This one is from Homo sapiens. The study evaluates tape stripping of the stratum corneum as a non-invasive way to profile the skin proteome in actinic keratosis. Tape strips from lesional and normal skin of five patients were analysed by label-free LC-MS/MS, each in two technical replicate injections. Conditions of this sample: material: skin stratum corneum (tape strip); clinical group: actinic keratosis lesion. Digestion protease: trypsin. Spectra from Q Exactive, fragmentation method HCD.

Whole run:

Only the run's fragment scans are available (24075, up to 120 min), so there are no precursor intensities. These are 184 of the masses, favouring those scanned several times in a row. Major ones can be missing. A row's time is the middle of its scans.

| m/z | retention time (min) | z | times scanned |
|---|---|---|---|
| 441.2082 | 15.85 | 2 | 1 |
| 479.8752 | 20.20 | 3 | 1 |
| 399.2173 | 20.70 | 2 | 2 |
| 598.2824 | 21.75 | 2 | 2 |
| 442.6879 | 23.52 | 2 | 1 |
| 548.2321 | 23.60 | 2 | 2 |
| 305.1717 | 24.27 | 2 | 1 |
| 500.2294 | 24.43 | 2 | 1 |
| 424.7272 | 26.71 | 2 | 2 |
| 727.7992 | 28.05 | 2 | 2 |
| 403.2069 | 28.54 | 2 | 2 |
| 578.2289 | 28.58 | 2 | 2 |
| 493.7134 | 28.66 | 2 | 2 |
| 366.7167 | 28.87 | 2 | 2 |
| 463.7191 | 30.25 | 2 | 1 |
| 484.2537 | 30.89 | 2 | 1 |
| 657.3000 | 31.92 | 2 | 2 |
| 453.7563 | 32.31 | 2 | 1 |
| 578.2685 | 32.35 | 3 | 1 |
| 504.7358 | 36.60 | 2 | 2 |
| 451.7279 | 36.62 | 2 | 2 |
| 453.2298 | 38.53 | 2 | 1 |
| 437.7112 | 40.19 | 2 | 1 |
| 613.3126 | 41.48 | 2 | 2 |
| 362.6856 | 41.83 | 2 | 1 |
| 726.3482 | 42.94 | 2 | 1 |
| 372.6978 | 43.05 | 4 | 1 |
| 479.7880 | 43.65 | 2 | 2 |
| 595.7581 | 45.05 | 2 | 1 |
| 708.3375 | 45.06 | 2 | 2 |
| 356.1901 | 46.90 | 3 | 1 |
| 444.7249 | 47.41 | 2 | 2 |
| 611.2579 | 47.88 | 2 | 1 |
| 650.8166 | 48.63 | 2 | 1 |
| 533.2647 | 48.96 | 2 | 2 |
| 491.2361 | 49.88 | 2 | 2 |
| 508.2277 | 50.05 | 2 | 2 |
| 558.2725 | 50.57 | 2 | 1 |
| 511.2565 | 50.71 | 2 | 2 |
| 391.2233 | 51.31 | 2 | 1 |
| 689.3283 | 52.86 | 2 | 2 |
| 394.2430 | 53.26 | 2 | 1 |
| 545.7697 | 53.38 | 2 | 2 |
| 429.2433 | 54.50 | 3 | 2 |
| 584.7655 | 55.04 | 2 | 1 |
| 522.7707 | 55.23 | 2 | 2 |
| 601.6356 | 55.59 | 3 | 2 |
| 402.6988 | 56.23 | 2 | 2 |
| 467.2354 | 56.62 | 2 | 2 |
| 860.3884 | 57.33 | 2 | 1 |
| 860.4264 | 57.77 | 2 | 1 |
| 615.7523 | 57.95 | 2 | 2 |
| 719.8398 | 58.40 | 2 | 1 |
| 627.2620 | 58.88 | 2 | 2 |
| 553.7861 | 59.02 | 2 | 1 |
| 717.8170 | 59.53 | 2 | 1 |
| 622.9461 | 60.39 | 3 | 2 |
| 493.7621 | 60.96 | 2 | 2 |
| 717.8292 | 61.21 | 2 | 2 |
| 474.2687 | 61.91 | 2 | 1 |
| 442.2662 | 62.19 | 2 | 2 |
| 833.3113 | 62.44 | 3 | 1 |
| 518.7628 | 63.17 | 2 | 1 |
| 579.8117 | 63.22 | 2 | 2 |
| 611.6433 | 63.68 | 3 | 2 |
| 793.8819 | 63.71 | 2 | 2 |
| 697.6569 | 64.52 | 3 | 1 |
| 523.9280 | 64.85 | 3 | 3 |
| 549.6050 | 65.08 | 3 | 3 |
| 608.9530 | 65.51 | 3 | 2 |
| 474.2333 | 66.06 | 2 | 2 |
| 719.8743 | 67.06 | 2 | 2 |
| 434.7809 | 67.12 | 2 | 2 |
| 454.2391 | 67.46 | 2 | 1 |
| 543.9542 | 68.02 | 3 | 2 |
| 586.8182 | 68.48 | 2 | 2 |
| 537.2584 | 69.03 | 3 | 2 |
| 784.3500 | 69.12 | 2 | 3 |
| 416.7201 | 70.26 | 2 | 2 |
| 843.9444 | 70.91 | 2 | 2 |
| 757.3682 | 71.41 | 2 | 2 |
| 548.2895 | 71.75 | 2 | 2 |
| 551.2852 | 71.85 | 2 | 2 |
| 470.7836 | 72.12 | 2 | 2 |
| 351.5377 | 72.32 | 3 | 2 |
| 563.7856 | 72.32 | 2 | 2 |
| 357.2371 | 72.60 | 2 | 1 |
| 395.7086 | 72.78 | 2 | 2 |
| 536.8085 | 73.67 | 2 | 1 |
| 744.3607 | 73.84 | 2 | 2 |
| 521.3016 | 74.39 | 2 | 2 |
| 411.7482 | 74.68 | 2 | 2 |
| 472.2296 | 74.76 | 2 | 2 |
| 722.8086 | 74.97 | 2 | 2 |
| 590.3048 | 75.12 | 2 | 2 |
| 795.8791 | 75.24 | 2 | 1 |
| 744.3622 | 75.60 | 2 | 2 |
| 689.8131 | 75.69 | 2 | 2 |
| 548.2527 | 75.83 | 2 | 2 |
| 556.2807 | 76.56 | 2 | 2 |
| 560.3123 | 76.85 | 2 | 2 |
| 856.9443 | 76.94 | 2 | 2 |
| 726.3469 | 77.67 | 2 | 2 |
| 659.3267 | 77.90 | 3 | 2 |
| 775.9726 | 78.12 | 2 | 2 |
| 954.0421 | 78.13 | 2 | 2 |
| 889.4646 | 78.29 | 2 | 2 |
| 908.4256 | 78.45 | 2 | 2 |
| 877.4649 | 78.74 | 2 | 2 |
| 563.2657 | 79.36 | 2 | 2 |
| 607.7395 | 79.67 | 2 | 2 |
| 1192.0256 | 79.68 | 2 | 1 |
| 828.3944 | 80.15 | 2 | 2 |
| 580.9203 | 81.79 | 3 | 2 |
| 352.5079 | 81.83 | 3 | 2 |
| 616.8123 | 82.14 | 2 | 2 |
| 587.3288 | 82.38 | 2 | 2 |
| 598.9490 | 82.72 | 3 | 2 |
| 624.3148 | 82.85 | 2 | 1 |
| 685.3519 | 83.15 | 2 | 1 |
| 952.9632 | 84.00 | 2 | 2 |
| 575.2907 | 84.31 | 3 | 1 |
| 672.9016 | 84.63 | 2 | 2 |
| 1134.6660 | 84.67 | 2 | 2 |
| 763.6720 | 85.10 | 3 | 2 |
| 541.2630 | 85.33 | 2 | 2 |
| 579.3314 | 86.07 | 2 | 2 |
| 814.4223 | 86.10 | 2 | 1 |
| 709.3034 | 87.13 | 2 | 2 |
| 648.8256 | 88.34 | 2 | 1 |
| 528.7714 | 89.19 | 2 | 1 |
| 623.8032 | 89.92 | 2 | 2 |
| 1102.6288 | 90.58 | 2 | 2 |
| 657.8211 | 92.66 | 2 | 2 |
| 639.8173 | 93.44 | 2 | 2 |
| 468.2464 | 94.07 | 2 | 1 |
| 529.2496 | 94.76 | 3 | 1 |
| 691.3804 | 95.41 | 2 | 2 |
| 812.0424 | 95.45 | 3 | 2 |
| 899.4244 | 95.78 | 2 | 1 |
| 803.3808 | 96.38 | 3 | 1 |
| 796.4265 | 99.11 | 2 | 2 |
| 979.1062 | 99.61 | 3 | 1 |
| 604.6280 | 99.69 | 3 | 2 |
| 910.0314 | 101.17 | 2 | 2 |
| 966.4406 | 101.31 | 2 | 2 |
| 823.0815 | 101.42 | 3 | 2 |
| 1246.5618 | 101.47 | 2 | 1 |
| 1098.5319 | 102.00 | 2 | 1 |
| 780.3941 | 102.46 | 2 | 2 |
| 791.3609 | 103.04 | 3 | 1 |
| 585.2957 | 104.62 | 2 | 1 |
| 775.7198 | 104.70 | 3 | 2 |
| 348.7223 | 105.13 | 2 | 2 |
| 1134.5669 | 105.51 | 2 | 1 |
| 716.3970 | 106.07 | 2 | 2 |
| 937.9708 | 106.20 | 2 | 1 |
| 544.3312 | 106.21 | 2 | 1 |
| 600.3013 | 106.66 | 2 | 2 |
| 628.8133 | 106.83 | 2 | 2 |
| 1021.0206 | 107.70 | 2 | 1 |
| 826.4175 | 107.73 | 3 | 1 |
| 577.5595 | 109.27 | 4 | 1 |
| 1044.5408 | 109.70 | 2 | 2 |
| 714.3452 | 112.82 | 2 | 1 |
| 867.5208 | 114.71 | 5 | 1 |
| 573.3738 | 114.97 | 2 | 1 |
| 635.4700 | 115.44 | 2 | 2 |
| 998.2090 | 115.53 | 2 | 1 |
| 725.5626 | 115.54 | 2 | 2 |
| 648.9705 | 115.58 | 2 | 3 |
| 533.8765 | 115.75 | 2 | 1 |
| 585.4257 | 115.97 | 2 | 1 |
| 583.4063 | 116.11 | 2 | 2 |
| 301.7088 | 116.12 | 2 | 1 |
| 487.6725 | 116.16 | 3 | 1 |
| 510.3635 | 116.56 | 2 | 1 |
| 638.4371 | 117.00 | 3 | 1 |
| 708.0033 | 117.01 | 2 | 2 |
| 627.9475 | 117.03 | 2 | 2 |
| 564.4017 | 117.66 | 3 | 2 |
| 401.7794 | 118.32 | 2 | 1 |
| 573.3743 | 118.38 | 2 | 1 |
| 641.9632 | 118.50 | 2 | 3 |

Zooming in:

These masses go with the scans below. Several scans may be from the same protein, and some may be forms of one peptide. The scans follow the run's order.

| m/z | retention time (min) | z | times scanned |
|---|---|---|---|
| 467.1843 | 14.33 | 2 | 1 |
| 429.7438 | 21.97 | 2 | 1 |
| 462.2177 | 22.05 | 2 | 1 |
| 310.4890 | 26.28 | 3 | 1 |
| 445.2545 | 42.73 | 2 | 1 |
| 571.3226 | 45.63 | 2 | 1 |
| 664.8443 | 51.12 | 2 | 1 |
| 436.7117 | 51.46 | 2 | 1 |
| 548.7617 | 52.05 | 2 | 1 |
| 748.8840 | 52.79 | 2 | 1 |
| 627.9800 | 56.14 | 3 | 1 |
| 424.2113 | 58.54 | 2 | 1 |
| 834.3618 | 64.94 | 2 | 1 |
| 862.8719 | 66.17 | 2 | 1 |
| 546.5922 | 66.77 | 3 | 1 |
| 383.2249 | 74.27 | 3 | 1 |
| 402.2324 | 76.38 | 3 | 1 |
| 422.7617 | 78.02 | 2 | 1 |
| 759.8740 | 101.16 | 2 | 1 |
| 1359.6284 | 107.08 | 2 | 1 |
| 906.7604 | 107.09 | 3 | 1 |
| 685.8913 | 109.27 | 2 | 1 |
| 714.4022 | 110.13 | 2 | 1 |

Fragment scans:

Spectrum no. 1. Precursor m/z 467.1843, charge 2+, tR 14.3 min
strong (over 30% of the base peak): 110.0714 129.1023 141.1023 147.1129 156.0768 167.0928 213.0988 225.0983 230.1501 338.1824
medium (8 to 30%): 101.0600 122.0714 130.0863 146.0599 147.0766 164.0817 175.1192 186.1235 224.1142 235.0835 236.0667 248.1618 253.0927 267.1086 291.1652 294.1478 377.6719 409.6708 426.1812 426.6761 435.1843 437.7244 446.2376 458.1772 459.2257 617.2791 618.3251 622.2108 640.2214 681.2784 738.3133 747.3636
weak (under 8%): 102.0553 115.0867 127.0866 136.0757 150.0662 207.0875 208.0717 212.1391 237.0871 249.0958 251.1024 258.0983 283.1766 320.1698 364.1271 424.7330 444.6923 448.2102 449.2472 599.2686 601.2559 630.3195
Leading candidate: N(deam)HEEEM(ox)K
Probability correct: 98%
Source protein: Keratin, type I cytoskeletal 10 (KRT10, P13645) (or a close relative)
Ion assignments:
mz,ion
147.1129,y1 +K
294.1478,y2 +M(ox)
681.2784,y5 +EEE
409.6708,y6(2+) +H
253.0927,b2 +N(deam)H
640.2214,b5 +EEE
129.1023,y1-18
130.0863,y1-17
230.1501,y2-64
617.2791,y5-64
377.6719,y6-64(2+)
235.0835,b2-18
236.0667,b2-17
364.1271,b3-18
622.2108,b5-18
225.0983,a2
435.1843,precursor-64(2+)
458.1772,precursor-18(2+)
102.0553,Imm-E
110.0714,Imm-H

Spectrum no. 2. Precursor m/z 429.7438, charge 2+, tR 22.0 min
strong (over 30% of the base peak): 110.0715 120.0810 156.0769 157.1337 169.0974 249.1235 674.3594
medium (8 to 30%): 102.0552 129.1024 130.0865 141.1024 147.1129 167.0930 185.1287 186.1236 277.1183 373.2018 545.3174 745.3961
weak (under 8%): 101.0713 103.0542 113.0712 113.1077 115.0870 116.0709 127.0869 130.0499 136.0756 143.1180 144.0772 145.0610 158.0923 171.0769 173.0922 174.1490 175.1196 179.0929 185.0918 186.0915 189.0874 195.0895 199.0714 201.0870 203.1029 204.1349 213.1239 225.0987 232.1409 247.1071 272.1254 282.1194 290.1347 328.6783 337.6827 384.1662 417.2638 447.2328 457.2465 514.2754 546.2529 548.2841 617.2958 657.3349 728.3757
Leading candidate: LAEQNRK
Probability correct: 70%
Not ruled out: IAEQNRK - 30%
The sequence fits with Ile and with Leu.
Source protein: Keratin, type I cytoskeletal 10 (KRT10, P13645) (or a close relative)
Ion assignments, taking the likeliest candidate:
mz,ion
147.1129,y1 +K
545.3174,y4 +QNR
674.3594,y5 +E
337.6827,y5(2+)
745.3961,y6 +A
373.2018,y6(2+)
185.1287,b2 +LA
129.1024,y1-18
130.0865,y1-17
657.3349,y5-17
328.6783,y5-18(2+)
728.3757,y6-17
157.1337,a2
101.0713,Imm-Q
102.0552,Imm-E

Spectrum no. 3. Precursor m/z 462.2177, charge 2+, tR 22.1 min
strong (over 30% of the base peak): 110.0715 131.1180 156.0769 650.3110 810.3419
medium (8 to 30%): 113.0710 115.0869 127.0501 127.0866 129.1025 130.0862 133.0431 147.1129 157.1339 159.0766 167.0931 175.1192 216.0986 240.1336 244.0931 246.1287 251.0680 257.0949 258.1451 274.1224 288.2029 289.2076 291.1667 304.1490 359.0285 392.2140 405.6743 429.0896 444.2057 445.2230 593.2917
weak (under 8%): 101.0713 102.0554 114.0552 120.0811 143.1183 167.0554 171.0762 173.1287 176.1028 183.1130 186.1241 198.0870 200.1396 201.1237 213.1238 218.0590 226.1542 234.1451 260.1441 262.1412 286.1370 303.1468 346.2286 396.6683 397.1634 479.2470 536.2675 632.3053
Leading candidate: LC(cam)GGGSTGSK
Probability correct: 99%
Source protein: Corneodesmosin (CDSN, Q15517)
Ion assignments:
mz,ion
147.1129,y1 +K
234.1451,y2 +S
291.1667,y3 +G
392.2140,y4 +T
479.2470,y5 +S
536.2675,y6 +G
593.2917,y7 +G
650.3110,y8 +G
810.3419,y9 +C(cam)
405.6743,y9(2+)
274.1224,b2 +LC(cam)
129.1025,y1-18
130.0862,y1-17
632.3053,y8-18
396.6683,y9-18(2+)
397.1634,y9-17(2+)
246.1287,a2
303.1468,a3
133.0431,Imm-C(cam)

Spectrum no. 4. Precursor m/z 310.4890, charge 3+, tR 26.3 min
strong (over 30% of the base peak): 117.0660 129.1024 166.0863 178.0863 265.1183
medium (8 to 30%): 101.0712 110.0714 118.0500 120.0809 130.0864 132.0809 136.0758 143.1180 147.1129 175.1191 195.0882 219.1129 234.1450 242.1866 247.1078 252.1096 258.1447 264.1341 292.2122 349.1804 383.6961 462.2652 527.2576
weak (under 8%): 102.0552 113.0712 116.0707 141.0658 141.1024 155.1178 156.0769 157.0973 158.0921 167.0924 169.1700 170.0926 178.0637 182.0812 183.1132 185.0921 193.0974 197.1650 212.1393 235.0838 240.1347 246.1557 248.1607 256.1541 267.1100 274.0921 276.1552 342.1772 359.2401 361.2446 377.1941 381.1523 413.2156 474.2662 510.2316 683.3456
Leading candidate: VM(ox)GVNHEK
Probability correct: 99%
Source protein: Glyceraldehyde-3-phosphate dehydrogenase (GAPDH, P04406)
Ion assignments:
mz,ion
147.1129,y1 +K
276.1552,y2 +E
413.2156,y3 +H
527.2576,y4 +N
264.1341,y4(2+)
683.3456,y6 +GV
342.1772,y6(2+)
247.1078,b2 +VM(ox)
129.1024,y1-18
130.0864,y1-17
258.1447,y2-18
510.2316,y4-17
183.1132,b2-64
240.1347,b3-64
219.1129,a2
102.0552,Imm-E
110.0714,Imm-H

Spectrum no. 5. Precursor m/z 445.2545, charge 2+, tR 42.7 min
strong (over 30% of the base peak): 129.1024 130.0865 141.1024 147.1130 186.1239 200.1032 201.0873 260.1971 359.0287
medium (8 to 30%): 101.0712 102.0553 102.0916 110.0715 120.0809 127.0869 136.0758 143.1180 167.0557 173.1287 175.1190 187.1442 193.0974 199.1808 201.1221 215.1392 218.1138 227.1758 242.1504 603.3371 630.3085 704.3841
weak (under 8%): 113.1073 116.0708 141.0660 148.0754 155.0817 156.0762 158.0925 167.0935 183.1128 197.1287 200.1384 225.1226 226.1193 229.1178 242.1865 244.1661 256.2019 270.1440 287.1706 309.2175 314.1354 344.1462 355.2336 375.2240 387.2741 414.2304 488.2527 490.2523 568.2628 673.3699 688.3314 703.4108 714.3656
Leading candidate: (cam)-KTIDDLK
Probability correct: 85%
Source protein: Keratin, type I cytoskeletal 10 (KRT10, P13645) (or a close relative)
Ion assignments:
mz,ion
147.1130,y1 +K
260.1971,y2 +L
375.2240,y3 +D
490.2523,y4 +D
603.3371,y5 +I
704.3841,y6 +T
186.1239,b1 +(cam)-K
287.1706,b2 +T
630.3085,b5 +IDD
129.1024,y1-18
130.0865,y1-17
242.1865,y2-18
270.1440,b2-17
344.1462,IDD internal

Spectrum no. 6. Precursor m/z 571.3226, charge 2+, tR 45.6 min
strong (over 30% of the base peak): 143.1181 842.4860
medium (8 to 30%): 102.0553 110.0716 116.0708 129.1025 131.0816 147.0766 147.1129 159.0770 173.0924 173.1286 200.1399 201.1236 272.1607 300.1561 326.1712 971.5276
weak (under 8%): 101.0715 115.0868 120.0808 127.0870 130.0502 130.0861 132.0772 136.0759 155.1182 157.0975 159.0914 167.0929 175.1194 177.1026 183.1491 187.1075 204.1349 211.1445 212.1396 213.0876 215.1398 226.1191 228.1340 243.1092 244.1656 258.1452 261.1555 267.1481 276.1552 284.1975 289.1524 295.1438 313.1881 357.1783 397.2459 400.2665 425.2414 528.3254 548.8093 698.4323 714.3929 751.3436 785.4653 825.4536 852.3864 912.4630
Leading candidate: (cam)-LEGSGLQRPK
Probability correct: 90%
Source protein: Protein-glutamine gamma-glutamyltransferase K (TGM1, P22735)
Ion assignments:
mz,ion
147.1129,y1 +K
244.1656,y2 +P
400.2665,y3 +R
528.3254,y4 +Q
698.4323,y6 +GL
785.4653,y7 +S
842.4860,y8 +G
971.5276,y9 +E
300.1561,b2 +(cam)-LE
357.1783,b3 +G
129.1025,y1-18
130.0861,y1-17
825.4536,y8-17
143.1181,a1
272.1607,a2
258.1452,SGL internal
101.0715,Imm-Q
102.0553,Imm-E

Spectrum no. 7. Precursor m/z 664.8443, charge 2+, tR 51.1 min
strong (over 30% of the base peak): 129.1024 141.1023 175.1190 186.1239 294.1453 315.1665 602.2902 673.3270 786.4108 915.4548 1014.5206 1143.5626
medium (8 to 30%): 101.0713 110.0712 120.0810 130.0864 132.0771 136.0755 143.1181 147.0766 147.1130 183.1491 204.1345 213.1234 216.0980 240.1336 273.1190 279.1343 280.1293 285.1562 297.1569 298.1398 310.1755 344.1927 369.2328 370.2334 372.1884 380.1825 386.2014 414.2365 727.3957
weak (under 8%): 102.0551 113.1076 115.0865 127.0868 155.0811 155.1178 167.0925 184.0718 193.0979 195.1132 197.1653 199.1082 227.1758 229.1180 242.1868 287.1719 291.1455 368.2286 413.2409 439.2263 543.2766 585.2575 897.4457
Leading candidate: (cam)-KEVELAPGASDR
Probability correct: 85%
Source protein: Protein-glutamine gamma-glutamyltransferase K (TGM1, P22735)
Ion assignments:
mz,ion
175.1190,y1 +R
602.2902,y6
673.3270,y7 +A
786.4108,y8 +L
915.4548,y9 +E
1014.5206,y10 +V
1143.5626,y11 +E
186.1239,b1 +(cam)-K
315.1665,b2 +E
414.2365,b3 +V
543.2766,b4 +E
727.3957,b6 +LA
273.1190,y2-17
585.2575,y6-17
897.4457,y9-18
297.1569,b2-18
298.1398,b2-17
287.1719,a2
127.0868,PG-28 internal
155.0811,PG internal
216.0980,GAS internal
229.1180,EV internal
413.2409,VELA internal
102.0551,Imm-E

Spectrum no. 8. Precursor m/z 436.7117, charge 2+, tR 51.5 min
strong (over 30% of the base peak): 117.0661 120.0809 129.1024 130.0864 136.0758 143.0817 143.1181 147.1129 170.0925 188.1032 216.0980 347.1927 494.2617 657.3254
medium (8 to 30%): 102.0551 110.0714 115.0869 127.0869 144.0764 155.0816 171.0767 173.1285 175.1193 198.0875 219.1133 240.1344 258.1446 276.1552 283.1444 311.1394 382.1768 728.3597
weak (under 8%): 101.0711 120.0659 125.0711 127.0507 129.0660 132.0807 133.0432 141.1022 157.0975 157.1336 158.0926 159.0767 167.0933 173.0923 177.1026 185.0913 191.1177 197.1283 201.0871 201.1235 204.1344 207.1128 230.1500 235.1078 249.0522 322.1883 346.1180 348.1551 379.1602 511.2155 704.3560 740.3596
Leading candidate: (cam)-SAYFAEK
Probability correct: 90%
Source protein: Annexin A4 (ANXA4, P09525)
Ion assignments:
mz,ion
147.1129,y1 +K
276.1552,y2 +E
347.1927,y3 +A
494.2617,y4 +F
657.3254,y5 +Y
728.3597,y6 +A
216.0980,b2 +(cam)-SA
379.1602,b3 +Y
129.1024,y1-18
130.0864,y1-17
258.1446,y2-18
198.0875,b2-18
117.0661,a1
188.1032,a2
173.0923,AE-28 internal
191.1177,FA-28 internal
201.0871,AE internal
207.1128,AY-28 internal
219.1133,FA internal
235.1078,AY internal
283.1444,YF-28 internal
311.1394,YF internal
348.1551,FAE internal
382.1768,AYF internal
511.2155,YFAE internal
102.0551,Imm-E
120.0809,Imm-F
136.0758,Imm-Y

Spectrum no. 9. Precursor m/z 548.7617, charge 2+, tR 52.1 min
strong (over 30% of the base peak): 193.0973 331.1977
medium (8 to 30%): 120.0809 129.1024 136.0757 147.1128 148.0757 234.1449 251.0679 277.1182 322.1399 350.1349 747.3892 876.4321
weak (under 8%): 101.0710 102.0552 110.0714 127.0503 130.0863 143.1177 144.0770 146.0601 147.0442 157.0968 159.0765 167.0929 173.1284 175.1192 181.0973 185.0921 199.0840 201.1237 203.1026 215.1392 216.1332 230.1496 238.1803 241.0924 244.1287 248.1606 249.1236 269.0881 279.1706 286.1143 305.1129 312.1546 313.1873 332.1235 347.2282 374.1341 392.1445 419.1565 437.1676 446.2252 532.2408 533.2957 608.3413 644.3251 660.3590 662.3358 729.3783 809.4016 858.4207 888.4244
Leading candidate: (cam)-YESLTDPSK
Probability correct: 85%
Source protein: Heat shock protein HSP 90-alpha (HSP90AA1, P07900) (or a close relative)
Ion assignments:
mz,ion
147.1128,y1 +K
234.1449,y2 +S
331.1977,y3 +P
446.2252,y4 +D
660.3590,y6 +LT
747.3892,y7 +S
876.4321,y8 +E
350.1349,b2 +(cam)-YE
437.1676,b3 +S
129.1024,y1-18
130.0863,y1-17
216.1332,y2-18
313.1873,y3-18
729.3783,y7-18
858.4207,y8-18
332.1235,b2-18
419.1565,b3-18
532.2408,b4-18
193.0973,a1
322.1399,a2
157.0968,PS-28 internal
173.1284,SL-28 internal
185.0921,PS internal
201.1237,SL internal
215.1392,LT internal
102.0552,Imm-E
136.0757,Imm-Y

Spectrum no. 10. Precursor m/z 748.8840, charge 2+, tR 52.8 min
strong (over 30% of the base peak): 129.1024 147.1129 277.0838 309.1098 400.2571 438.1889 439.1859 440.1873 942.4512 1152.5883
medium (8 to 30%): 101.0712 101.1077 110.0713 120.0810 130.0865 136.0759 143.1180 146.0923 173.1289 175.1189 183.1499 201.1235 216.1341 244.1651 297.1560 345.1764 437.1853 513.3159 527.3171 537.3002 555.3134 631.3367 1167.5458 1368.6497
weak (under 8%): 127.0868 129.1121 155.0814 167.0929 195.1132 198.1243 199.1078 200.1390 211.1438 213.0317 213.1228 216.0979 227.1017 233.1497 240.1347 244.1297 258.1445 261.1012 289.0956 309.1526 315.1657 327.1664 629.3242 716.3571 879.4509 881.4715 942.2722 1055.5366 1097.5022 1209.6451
Leading candidate: KSEPIPESNDGPVK
Probability correct: 99%
Source protein: Protein disulfide-isomerase A3 (PDIA3, P30101)
Ion assignments:
mz,ion
147.1129,y1 +K
400.2571,y4 +GPV
629.3242,y6 +ND
716.3571,y7 +S
942.4512,y9 +PE
1055.5366,y10 +I
1152.5883,y11 +P
216.1341,b2 +KS
345.1764,b3 +E
555.3134,b5 +PI
1097.5022,b10
129.1024,y1-18
130.0865,y1-17
198.1243,b2-18
199.1078,b2-17
327.1664,b3-18
537.3002,b5-18
101.1077,a1
527.3171,a5

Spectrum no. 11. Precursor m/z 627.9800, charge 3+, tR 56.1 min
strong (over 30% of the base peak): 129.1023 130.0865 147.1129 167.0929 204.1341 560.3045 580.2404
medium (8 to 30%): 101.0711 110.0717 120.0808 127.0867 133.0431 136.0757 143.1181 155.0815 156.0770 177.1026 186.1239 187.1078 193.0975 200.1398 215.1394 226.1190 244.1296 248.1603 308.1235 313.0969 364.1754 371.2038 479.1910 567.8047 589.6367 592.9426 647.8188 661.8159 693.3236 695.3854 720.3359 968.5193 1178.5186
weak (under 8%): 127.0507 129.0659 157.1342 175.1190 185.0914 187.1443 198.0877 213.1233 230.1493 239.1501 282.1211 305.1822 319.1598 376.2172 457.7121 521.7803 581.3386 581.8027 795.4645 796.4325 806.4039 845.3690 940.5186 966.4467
Leading candidate: DVRPINVSSH(cam)C(cam)PSAGTK
Probability correct: 90%
Source protein: Kallikrein-5 (KLK5, Q9Y337)
Ion assignments:
mz,ion
147.1129,y1 +K
248.1603,y2 +T
305.1822,y3 +G
376.2172,y4 +A
560.3045,y6 +PS
720.3359,y7 +C(cam)
457.7121,y8(2+) +H(cam)
589.6367,y16(3+)
371.2038,b3 +DVR
581.3386,b5 +PI
695.3854,b6 +N
968.5193,b9 +VSS
581.8027,b10(2+) +H(cam)
661.8159,b11(2+) +C(cam)
129.1023,y1-18
130.0865,y1-17
230.1493,y2-18
177.1026,b3-18(2+)
226.1190,b4-17(2+)
187.1078,a2
940.5186,a9
110.0717,Imm-H
133.0431,Imm-C(cam)

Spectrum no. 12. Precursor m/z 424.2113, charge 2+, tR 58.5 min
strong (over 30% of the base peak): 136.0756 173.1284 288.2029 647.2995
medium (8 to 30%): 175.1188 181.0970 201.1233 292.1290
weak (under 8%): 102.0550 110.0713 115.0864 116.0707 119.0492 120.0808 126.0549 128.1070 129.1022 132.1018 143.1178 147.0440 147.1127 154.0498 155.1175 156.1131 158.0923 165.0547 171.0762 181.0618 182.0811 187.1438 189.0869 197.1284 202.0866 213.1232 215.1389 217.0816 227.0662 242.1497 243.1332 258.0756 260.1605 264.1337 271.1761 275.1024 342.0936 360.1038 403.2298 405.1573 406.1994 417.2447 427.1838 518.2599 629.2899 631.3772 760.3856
Leading candidate: SLEDDIR
Probability correct: 98%
Source protein: Annexin A4 (ANXA4, P09525)
Ion assignments:
mz,ion
175.1188,y1 +R
288.2029,y2 +I
403.2298,y3 +D
518.2599,y4 +D
647.2995,y5 +E
760.3856,y6 +L
201.1233,b2 +SL
158.0923,y1-17
271.1761,y2-17
629.2899,y5-18
427.1838,b4-18
173.1284,a2
215.1389,LE-28 internal
243.1332,LE internal
342.0936,EDD-18 internal
360.1038,EDD internal
102.0550,Imm-E

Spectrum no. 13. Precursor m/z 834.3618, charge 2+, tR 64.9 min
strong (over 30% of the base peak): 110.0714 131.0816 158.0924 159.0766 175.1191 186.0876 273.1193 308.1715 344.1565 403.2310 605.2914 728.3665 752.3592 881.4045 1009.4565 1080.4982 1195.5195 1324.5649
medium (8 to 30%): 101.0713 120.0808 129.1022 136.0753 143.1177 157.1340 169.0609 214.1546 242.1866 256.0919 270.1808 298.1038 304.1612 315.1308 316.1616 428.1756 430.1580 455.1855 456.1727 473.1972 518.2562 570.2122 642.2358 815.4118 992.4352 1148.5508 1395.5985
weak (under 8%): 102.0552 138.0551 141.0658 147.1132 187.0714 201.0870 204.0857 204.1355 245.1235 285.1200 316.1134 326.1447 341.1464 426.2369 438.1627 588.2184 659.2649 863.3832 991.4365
Leading candidate: SANAEDAQEFSDVER
Probability correct: 99%
Source protein: Protein S100-A14 (S100A14, Q9HCY8)
Ion assignments:
mz,ion
175.1191,y1 +R
304.1612,y2 +E
403.2310,y3 +V
518.2562,y4 +D
605.2914,y5 +S
752.3592,y6 +F
881.4045,y7 +E
1009.4565,y8 +Q
1080.4982,y9 +A
1195.5195,y10 +D
1324.5649,y11 +E
1395.5985,y12 +A
159.0766,b2 +SA
273.1193,b3 +N
344.1565,b4 +A
473.1972,b5 +E
588.2184,b6 +D
659.2649,b7 +A
158.0924,y1-17
863.3832,y7-18
991.4365,y8-18
992.4352,y8-17
141.0658,b2-18
256.0919,b3-17
326.1447,b4-18
455.1855,b5-18
456.1727,b5-17
570.2122,b6-18
642.2358,b7-17
131.0816,a2
245.1235,a3
316.1616,a4
186.0876,AN internal
187.0714,DA internal
201.0870,AE internal
298.1038,AED-18 internal
315.1308,NAE internal
316.1134,AED internal
430.1580,NAED internal
101.0713,Imm-Q
102.0552,Imm-E
120.0808,Imm-F

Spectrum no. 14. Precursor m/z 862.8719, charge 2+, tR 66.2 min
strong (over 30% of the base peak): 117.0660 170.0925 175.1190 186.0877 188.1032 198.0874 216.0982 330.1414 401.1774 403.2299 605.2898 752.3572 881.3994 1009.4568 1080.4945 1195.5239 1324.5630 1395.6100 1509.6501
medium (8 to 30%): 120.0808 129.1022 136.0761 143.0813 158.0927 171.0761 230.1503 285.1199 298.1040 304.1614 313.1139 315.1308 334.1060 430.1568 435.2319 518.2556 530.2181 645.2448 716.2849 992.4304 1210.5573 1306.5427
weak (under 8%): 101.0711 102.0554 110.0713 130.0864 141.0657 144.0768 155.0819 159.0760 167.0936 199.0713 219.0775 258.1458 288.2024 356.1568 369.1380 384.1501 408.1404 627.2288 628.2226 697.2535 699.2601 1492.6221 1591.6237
Against scan 13, this peptide measures about 57.02 Da heavier. Shared peaks include that scan's y5, y6, y7, y8, y9, y10, y11 and y12. Moved by the same mass: that scan's b2 to 216.0982, b3 to 330.1414, b4 to 401.1774, b5 to 530.2181, b6 to 645.2448.
Leading candidate: (cam)-SANAEDAQEFSDVER
Probability correct: 70%
Source protein: Protein S100-A14 (S100A14, Q9HCY8), if the peptide is right
Ion assignments:
mz,ion
175.1190,y1 +R
304.1614,y2 +E
403.2299,y3 +V
518.2556,y4 +D
605.2898,y5 +S
752.3572,y6 +F
881.3994,y7 +E
1009.4568,y8 +Q
1080.4945,y9 +A
1195.5239,y10 +D
1324.5630,y11 +E
1395.6100,y12 +A
1509.6501,y13 +N
216.0982,b2 +(cam)-SA
330.1414,b3 +N
401.1774,b4 +A
530.2181,b5 +E
645.2448,b6 +D
716.2849,b7 +A
158.0927,y1-17
992.4304,y8-17
1306.5427,y11-18
1492.6221,y13-17
198.0874,b2-18
313.1139,b3-17
384.1501,b4-17
628.2226,b6-17
699.2601,b7-17
117.0660,a1
188.1032,a2
186.0877,AN internal
315.1308,NAE internal
430.1568,NAED internal
101.0711,Imm-Q
102.0554,Imm-E
120.0808,Imm-F

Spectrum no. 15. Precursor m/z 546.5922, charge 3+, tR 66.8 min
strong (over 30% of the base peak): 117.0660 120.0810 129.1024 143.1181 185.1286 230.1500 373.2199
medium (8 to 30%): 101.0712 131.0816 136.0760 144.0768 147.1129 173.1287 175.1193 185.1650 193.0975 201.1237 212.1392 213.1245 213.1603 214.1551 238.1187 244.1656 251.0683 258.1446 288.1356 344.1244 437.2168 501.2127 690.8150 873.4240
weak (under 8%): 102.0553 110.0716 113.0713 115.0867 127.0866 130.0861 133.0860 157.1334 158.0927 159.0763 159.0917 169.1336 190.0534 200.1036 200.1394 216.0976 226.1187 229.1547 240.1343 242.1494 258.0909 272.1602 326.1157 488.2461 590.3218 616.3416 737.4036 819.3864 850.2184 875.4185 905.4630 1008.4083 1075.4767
Leading candidate: (cam)-SIGTFSDPC(cam)KDPTR
Probability correct: 55%
Source protein: Corneodesmosin (CDSN, Q15517), if the peptide is right
Ion assignments:
mz,ion
175.1193,y1 +R
373.2199,y3 +PT
488.2461,y4 +D
616.3416,y5 +K
873.4240,y7 +PC(cam)
437.2168,y7(2+)
1075.4767,y9 +SD
690.8150,y12(2+) +GTF
258.1446,b2 +(cam)-SI
158.0927,y1-17
240.1343,b2-18
117.0660,a1
230.1500,a2
819.3864,precursor(2+)
131.0816,GT-28 internal
159.0763,GT internal
258.0909,PC(cam) internal
272.1602,IGT internal
501.2127,DPC(cam)K internal
120.0810,Imm-F

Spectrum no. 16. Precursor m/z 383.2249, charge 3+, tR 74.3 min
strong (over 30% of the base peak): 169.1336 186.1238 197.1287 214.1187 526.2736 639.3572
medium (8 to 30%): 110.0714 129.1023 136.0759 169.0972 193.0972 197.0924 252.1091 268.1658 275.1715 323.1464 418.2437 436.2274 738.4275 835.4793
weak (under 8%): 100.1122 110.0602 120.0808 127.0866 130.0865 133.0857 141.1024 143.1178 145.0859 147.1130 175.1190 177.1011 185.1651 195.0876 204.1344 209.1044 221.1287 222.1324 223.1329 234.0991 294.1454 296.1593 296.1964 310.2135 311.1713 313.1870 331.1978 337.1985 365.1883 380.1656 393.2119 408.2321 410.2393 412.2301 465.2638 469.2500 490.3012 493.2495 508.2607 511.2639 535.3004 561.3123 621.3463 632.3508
Leading candidate: VNVPVIGGHAGK
Probability correct: 99%
Source protein: Malate dehydrogenase, mitochondrial (MDH2, P40926)
Ion assignments:
mz,ion
147.1130,y1 +K
204.1344,y2 +G
275.1715,y3 +A
412.2301,y4 +H
469.2500,y5 +G
526.2736,y6 +G
639.3572,y7 +I
738.4275,y8 +V
835.4793,y9 +P
418.2437,y9(2+)
214.1187,b2 +VN
313.1870,b3 +V
410.2393,b4 +P
129.1023,y1-18
130.0865,y1-17
197.0924,b2-17
296.1593,b3-17
393.2119,b4-17
186.1238,a2
169.1336,VP-28 internal
195.0876,GH internal
197.1287,VP internal
209.1044,HA internal
252.1091,GGH internal
296.1964,VPV internal
310.2135,PVI internal
311.1713,NVP internal
323.1464,GGHA internal
561.3123,PVIGGH internal
110.0714,Imm-H

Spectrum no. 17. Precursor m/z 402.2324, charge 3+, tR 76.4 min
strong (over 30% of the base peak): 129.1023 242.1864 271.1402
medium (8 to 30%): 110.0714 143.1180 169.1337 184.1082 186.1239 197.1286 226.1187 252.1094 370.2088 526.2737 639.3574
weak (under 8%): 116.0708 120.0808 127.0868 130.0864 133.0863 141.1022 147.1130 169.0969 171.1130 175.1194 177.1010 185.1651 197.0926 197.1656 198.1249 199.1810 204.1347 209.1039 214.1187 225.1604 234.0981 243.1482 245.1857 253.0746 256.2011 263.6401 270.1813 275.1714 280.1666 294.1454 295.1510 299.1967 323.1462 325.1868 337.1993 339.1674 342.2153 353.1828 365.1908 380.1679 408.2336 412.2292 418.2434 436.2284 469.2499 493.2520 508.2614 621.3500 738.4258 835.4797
Relative to scan 16, this peptide measures about 57.02 Da heavier. Shared peaks include scan 16's y3, y4, y5, y6, y7, y8, y9 and y9(2+). Moved by the same mass: that scan's b2 to 271.1402, b3 to 370.2088.
Leading candidate: (cam)-VNVPVIGGHAGK
Probability correct: 70%
Source protein: Malate dehydrogenase, mitochondrial (MDH2, P40926), if the peptide is right
Ion assignments:
mz,ion
147.1130,y1 +K
204.1347,y2 +G
275.1714,y3 +A
412.2292,y4 +H
469.2499,y5 +G
526.2737,y6 +G
263.6401,y6(2+)
639.3574,y7 +I
738.4258,y8 +V
835.4797,y9 +P
418.2434,y9(2+)
271.1402,b2 +(cam)-VN
370.2088,b3 +V
130.0864,y1-17
186.1239,y2-18
353.1828,b3-17
129.1023,a1
243.1482,a2
342.2153,a3
143.1180,IG-28 internal
169.1337,VP-28 internal
171.1130,IG internal
197.1286,VP internal
209.1039,HA internal
214.1187,NV internal
252.1094,GGH internal
270.1813,VIG internal
323.1462,GGHA internal
365.1908,IGGH internal
110.0714,Imm-H

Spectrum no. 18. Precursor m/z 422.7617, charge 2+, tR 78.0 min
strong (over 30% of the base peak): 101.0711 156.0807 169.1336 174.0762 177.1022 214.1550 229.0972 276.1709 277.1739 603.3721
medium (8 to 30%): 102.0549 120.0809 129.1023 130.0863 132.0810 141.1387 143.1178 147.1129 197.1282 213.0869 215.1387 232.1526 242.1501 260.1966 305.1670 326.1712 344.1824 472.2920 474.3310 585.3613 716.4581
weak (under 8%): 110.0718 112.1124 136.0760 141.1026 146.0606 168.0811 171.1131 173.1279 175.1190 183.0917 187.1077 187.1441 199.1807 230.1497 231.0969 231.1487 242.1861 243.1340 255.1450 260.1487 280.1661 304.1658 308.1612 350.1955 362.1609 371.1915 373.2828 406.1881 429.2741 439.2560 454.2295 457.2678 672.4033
Leading candidate: (cam)-AIETLIK
Probability correct: 85%
Source protein: Protein S100-A14 (S100A14, Q9HCY8) (or a close relative)
Ion assignments:
mz,ion
147.1129,y1 +K
260.1966,y2 +I
373.2828,y3 +L
474.3310,y4 +T
603.3721,y5 +E
716.4581,y6 +I
242.1501,b2 +(cam)-AI
371.1915,b3 +E
129.1023,y1-18
130.0863,y1-17
242.1861,y2-18
585.3613,y5-18
454.2295,b4-18
101.0711,a1
214.1550,a2
326.1712,IET-18 internal
344.1824,IET internal
457.2678,IETL internal
102.0549,Imm-E

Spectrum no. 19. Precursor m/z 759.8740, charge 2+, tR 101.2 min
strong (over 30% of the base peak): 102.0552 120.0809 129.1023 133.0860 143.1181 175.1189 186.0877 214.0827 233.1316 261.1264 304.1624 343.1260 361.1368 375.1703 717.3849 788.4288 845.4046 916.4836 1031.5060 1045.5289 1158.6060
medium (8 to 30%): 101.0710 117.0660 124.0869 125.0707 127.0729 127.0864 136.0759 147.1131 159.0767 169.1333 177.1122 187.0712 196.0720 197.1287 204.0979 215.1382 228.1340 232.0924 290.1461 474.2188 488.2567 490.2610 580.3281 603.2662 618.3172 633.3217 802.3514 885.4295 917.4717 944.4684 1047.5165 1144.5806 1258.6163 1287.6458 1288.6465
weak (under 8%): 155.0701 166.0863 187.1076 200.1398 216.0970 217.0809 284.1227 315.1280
Leading candidate: (cam)-SSEIEQAVQSLDR
Probability correct: 70%
Source protein: Actin-related protein 2/3 complex subunit 5-like protein (ARPC5L, Q9BPX5), if the peptide is right
Ion assignments:
mz,ion
175.1189,y1 +R
290.1461,y2 +D
490.2610,y4 +SL
618.3172,y5 +Q
717.3849,y6 +V
788.4288,y7 +A
916.4836,y8 +Q
1045.5289,y9 +E
1158.6060,y10 +I
1287.6458,y11 +E
232.0924,b2 +(cam)-SS
361.1368,b3 +E
474.2188,b4 +I
603.2662,b5 +E
802.3514,b7 +QA
214.0827,b2-18
343.1260,b3-18
117.0660,a1
204.0979,a2
200.1398,VQ-28 internal
216.0970,QS internal
217.0809,SE internal
228.1340,VQ internal
101.0710,Imm-Q
102.0552,Imm-E
1288.6465,y11+i

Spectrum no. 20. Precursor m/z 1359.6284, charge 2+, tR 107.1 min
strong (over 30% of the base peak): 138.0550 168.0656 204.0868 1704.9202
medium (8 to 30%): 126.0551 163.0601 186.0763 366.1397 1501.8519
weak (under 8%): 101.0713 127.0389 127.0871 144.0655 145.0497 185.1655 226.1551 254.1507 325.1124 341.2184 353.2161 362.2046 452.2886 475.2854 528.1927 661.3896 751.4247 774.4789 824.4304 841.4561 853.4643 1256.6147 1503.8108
Leading candidate: VLQC(cam)LN(HexNAc2Hex5)ISVLSQK
Probability correct: 90%
Source protein: Kallikrein-5 (KLK5, Q9Y337)
Ion assignments:
mz,ion
362.2046,y3 +SQK
475.2854,y4 +L
661.3896,y6 +SV
774.4789,y7 +I
341.2184,b3 +VLQ
841.4561,b7
824.4304,b7-17
185.1655,a2
138.0550,oxonium HexNAc fragment
144.0655,oxonium HexNAc fragment
168.0656,oxonium HexNAc-2H2O
186.0763,oxonium HexNAc-H2O
204.0868,oxonium HexNAc
366.1397,oxonium HexHexNAc
528.1927,oxonium Hex2HexNAc
751.4247,Y0(2+)
1501.8519,Y0
1704.9202,Y1
101.0713,Imm-Q

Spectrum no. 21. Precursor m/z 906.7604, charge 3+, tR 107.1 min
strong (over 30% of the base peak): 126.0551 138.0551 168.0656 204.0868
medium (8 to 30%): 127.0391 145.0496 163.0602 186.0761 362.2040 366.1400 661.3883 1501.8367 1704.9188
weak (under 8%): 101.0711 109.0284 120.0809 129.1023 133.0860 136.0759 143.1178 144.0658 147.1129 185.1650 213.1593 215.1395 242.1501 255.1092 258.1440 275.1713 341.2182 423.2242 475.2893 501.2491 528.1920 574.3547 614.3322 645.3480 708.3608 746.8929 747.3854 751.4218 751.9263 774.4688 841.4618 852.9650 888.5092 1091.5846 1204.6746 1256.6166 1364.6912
Leading candidate: VLQC(cam)LN(HexNAc2Hex5)ISVLSQK
Probability correct: 90%
Source protein: Kallikrein-5 (KLK5, Q9Y337)
Ion assignments:
mz,ion
147.1129,y1 +K
275.1713,y2 +Q
362.2040,y3 +S
475.2893,y4 +L
574.3547,y5 +V
661.3883,y6 +S
774.4688,y7 +I
888.5092,y8 +N
645.3480,y11(2+) +QC(cam)L
213.1593,b2 +VL
341.2182,b3 +Q
501.2491,b4 +C(cam)
614.3322,b5 +L
841.4618,b7 +NI
129.1023,y1-18
258.1440,y2-17
185.1650,a2
138.0551,oxonium HexNAc fragment
144.0658,oxonium HexNAc fragment
168.0656,oxonium HexNAc-2H2O
186.0761,oxonium HexNAc-H2O
204.0868,oxonium HexNAc
366.1400,oxonium HexHexNAc
528.1920,oxonium Hex2HexNAc
751.4218,Y0(2+)
852.9650,Y1(2+)
1501.8367,Y0
1704.9188,Y1
242.1501,LQ internal
101.0711,Imm-Q
751.9263,Y0(2+)+i

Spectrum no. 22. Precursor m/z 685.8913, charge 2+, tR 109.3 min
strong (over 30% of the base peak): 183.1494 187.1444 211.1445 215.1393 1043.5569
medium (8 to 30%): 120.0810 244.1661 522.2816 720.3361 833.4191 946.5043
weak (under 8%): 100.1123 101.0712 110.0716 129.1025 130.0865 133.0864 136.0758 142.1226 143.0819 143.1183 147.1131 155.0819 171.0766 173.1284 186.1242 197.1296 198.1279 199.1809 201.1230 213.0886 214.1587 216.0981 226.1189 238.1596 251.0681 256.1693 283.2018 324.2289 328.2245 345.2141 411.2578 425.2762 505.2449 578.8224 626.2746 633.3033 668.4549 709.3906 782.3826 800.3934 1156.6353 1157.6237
Leading candidate: TIIPLISQC(cam)TPK
Probability correct: 99%
Source protein: Malate dehydrogenase, mitochondrial (MDH2, P40926)
Ion assignments:
mz,ion
147.1131,y1 +K
244.1661,y2 +P
345.2141,y3 +T
505.2449,y4 +C(cam)
633.3033,y5 +Q
720.3361,y6 +S
833.4191,y7 +I
946.5043,y8 +L
1043.5569,y9 +P
522.2816,y9(2+)
1156.6353,y10 +I
578.8224,y10(2+)
215.1393,b2 +TI
328.2245,b3 +I
425.2762,b4 +P
129.1025,y1-18
130.0865,y1-17
197.1296,b2-18
187.1444,a2
173.1284,IS-28 internal
183.1494,IP-28 internal
201.1230,IS internal
211.1445,IP internal
216.0981,SQ internal
324.2289,IIP internal
411.2578,PLIS internal
101.0712,Imm-Q

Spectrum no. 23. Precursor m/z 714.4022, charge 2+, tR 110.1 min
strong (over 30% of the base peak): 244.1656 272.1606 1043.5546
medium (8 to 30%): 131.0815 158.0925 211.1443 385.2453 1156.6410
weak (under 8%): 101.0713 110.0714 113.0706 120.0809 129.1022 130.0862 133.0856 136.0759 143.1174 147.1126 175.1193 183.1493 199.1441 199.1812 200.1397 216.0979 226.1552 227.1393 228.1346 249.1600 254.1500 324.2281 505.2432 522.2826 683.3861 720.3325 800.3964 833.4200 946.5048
Relative to scan 22, the neutral mass is about 57.02 Da heavier. Recurring here: that scan's y2, y4, y6, y7, y8, y9, y9(2+) and y10. Moved by the same mass: scan 22's b2 to 272.1606, b3 to 385.2453.
Leading candidate: (cam)-TIIPLISQC(cam)TPK
Probability correct: 65%
Source protein: Malate dehydrogenase, mitochondrial (MDH2, P40926), if the peptide is right
Ion assignments:
mz,ion
147.1126,y1 +K
244.1656,y2 +P
505.2432,y4 +C(cam)T
720.3325,y6 +SQ
833.4200,y7 +I
946.5048,y8 +L
1043.5546,y9 +P
522.2826,y9(2+)
1156.6410,y10 +I
272.1606,b2 +(cam)-TI
385.2453,b3 +I
129.1022,y1-18
130.0862,y1-17
226.1552,y2-18
227.1393,y2-17
254.1500,b2-18
131.0815,a1
183.1493,IP-28 internal
211.1443,IP internal
216.0979,SQ internal
324.2281,IIP internal
101.0713,Imm-Q

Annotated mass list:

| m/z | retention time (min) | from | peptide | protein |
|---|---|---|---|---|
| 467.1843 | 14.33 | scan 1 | N(deam)HEEEM(ox)K | KRT10 (or a close relative) |
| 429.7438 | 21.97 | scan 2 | LAEQNRK (I or L uncertain) | KRT10 (or a close relative) |
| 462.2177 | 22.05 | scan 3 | LC(cam)GGGSTGSK | CDSN |
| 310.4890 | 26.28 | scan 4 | VM(ox)GVNHEK | GAPDH |
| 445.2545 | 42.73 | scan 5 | (cam)-KTIDDLK | KRT10 (or a close relative) |
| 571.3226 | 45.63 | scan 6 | (cam)-LEGSGLQRPK | TGM1 |
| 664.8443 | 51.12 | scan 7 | (cam)-KEVELAPGASDR | TGM1 |
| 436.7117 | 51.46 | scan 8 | (cam)-SAYFAEK | ANXA4 |
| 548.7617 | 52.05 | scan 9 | (cam)-YESLTDPSK | HSP90AA1 (or a close relative) |
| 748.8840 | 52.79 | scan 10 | KSEPIPESNDGPVK | PDIA3 |
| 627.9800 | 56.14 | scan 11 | DVRPINVSSH(cam)C(cam)PSAGTK | KLK5 |
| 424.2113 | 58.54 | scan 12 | SLEDDIR | ANXA4 |
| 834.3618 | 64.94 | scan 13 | SANAEDAQEFSDVER | S100A14 |
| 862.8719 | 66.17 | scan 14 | (cam)-SANAEDAQEFSDVER (uncertain) | S100A14, if the peptide is right |
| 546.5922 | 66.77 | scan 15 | (cam)-SIGTFSDPC(cam)KDPTR (uncertain) | CDSN, if the peptide is right |
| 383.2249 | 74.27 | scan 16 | VNVPVIGGHAGK | MDH2 |
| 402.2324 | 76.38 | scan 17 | (cam)-VNVPVIGGHAGK (uncertain) | MDH2, if the peptide is right |
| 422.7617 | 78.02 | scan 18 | (cam)-AIETLIK | S100A14 (or a close relative) |
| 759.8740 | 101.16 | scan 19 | (cam)-SSEIEQAVQSLDR (uncertain) | ARPC5L, if the peptide is right |
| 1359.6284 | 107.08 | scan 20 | VLQC(cam)LN(HexNAc2Hex5)ISVLSQK | KLK5 |
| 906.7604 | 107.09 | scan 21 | VLQC(cam)LN(HexNAc2Hex5)ISVLSQK | KLK5 |
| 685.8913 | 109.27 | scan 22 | TIIPLISQC(cam)TPK | MDH2 |
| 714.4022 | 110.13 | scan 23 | (cam)-TIIPLISQC(cam)TPK (uncertain) | MDH2, if the peptide is right |

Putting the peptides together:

- Scans 1, 2 and 5: 3 peptides of Keratin, type I cytoskeletal 10 (KRT10, P13645). These scans cover residues 201-207, 286-292 and 328-334 of its 584 residues. Each could also come from a close relative.
- Scans 6 and 7: 2 peptides of Protein-glutamine gamma-glutamyltransferase K (TGM1, P22735). These scans cover residues 634-645 and 728-737 of its 817 residues.
- Scans 8 and 12: 2 peptides of Annexin A4 (ANXA4, P09525). These scans cover residues 135-141 and 247-253 of its 319 residues.
- Scans 11, 20 and 21: 2 peptides of Kallikrein-5 (KLK5, Q9Y337). These scans cover residues 168-184 and 203-215 of its 293 residues.
- Scans 13 and 18: 2 peptides of Protein S100-A14 (S100A14, Q9HCY8). These scans cover residues 6-27 of its 104 residues. 1 of the peptides could also come from a close relative. Scan 14 may belong here too.
- Scans 16 and 22: 2 peptides of Malate dehydrogenase, mitochondrial (MDH2, P40926). These scans cover residues 192-215 of its 338 residues. Scans 17 and 23 may belong here too.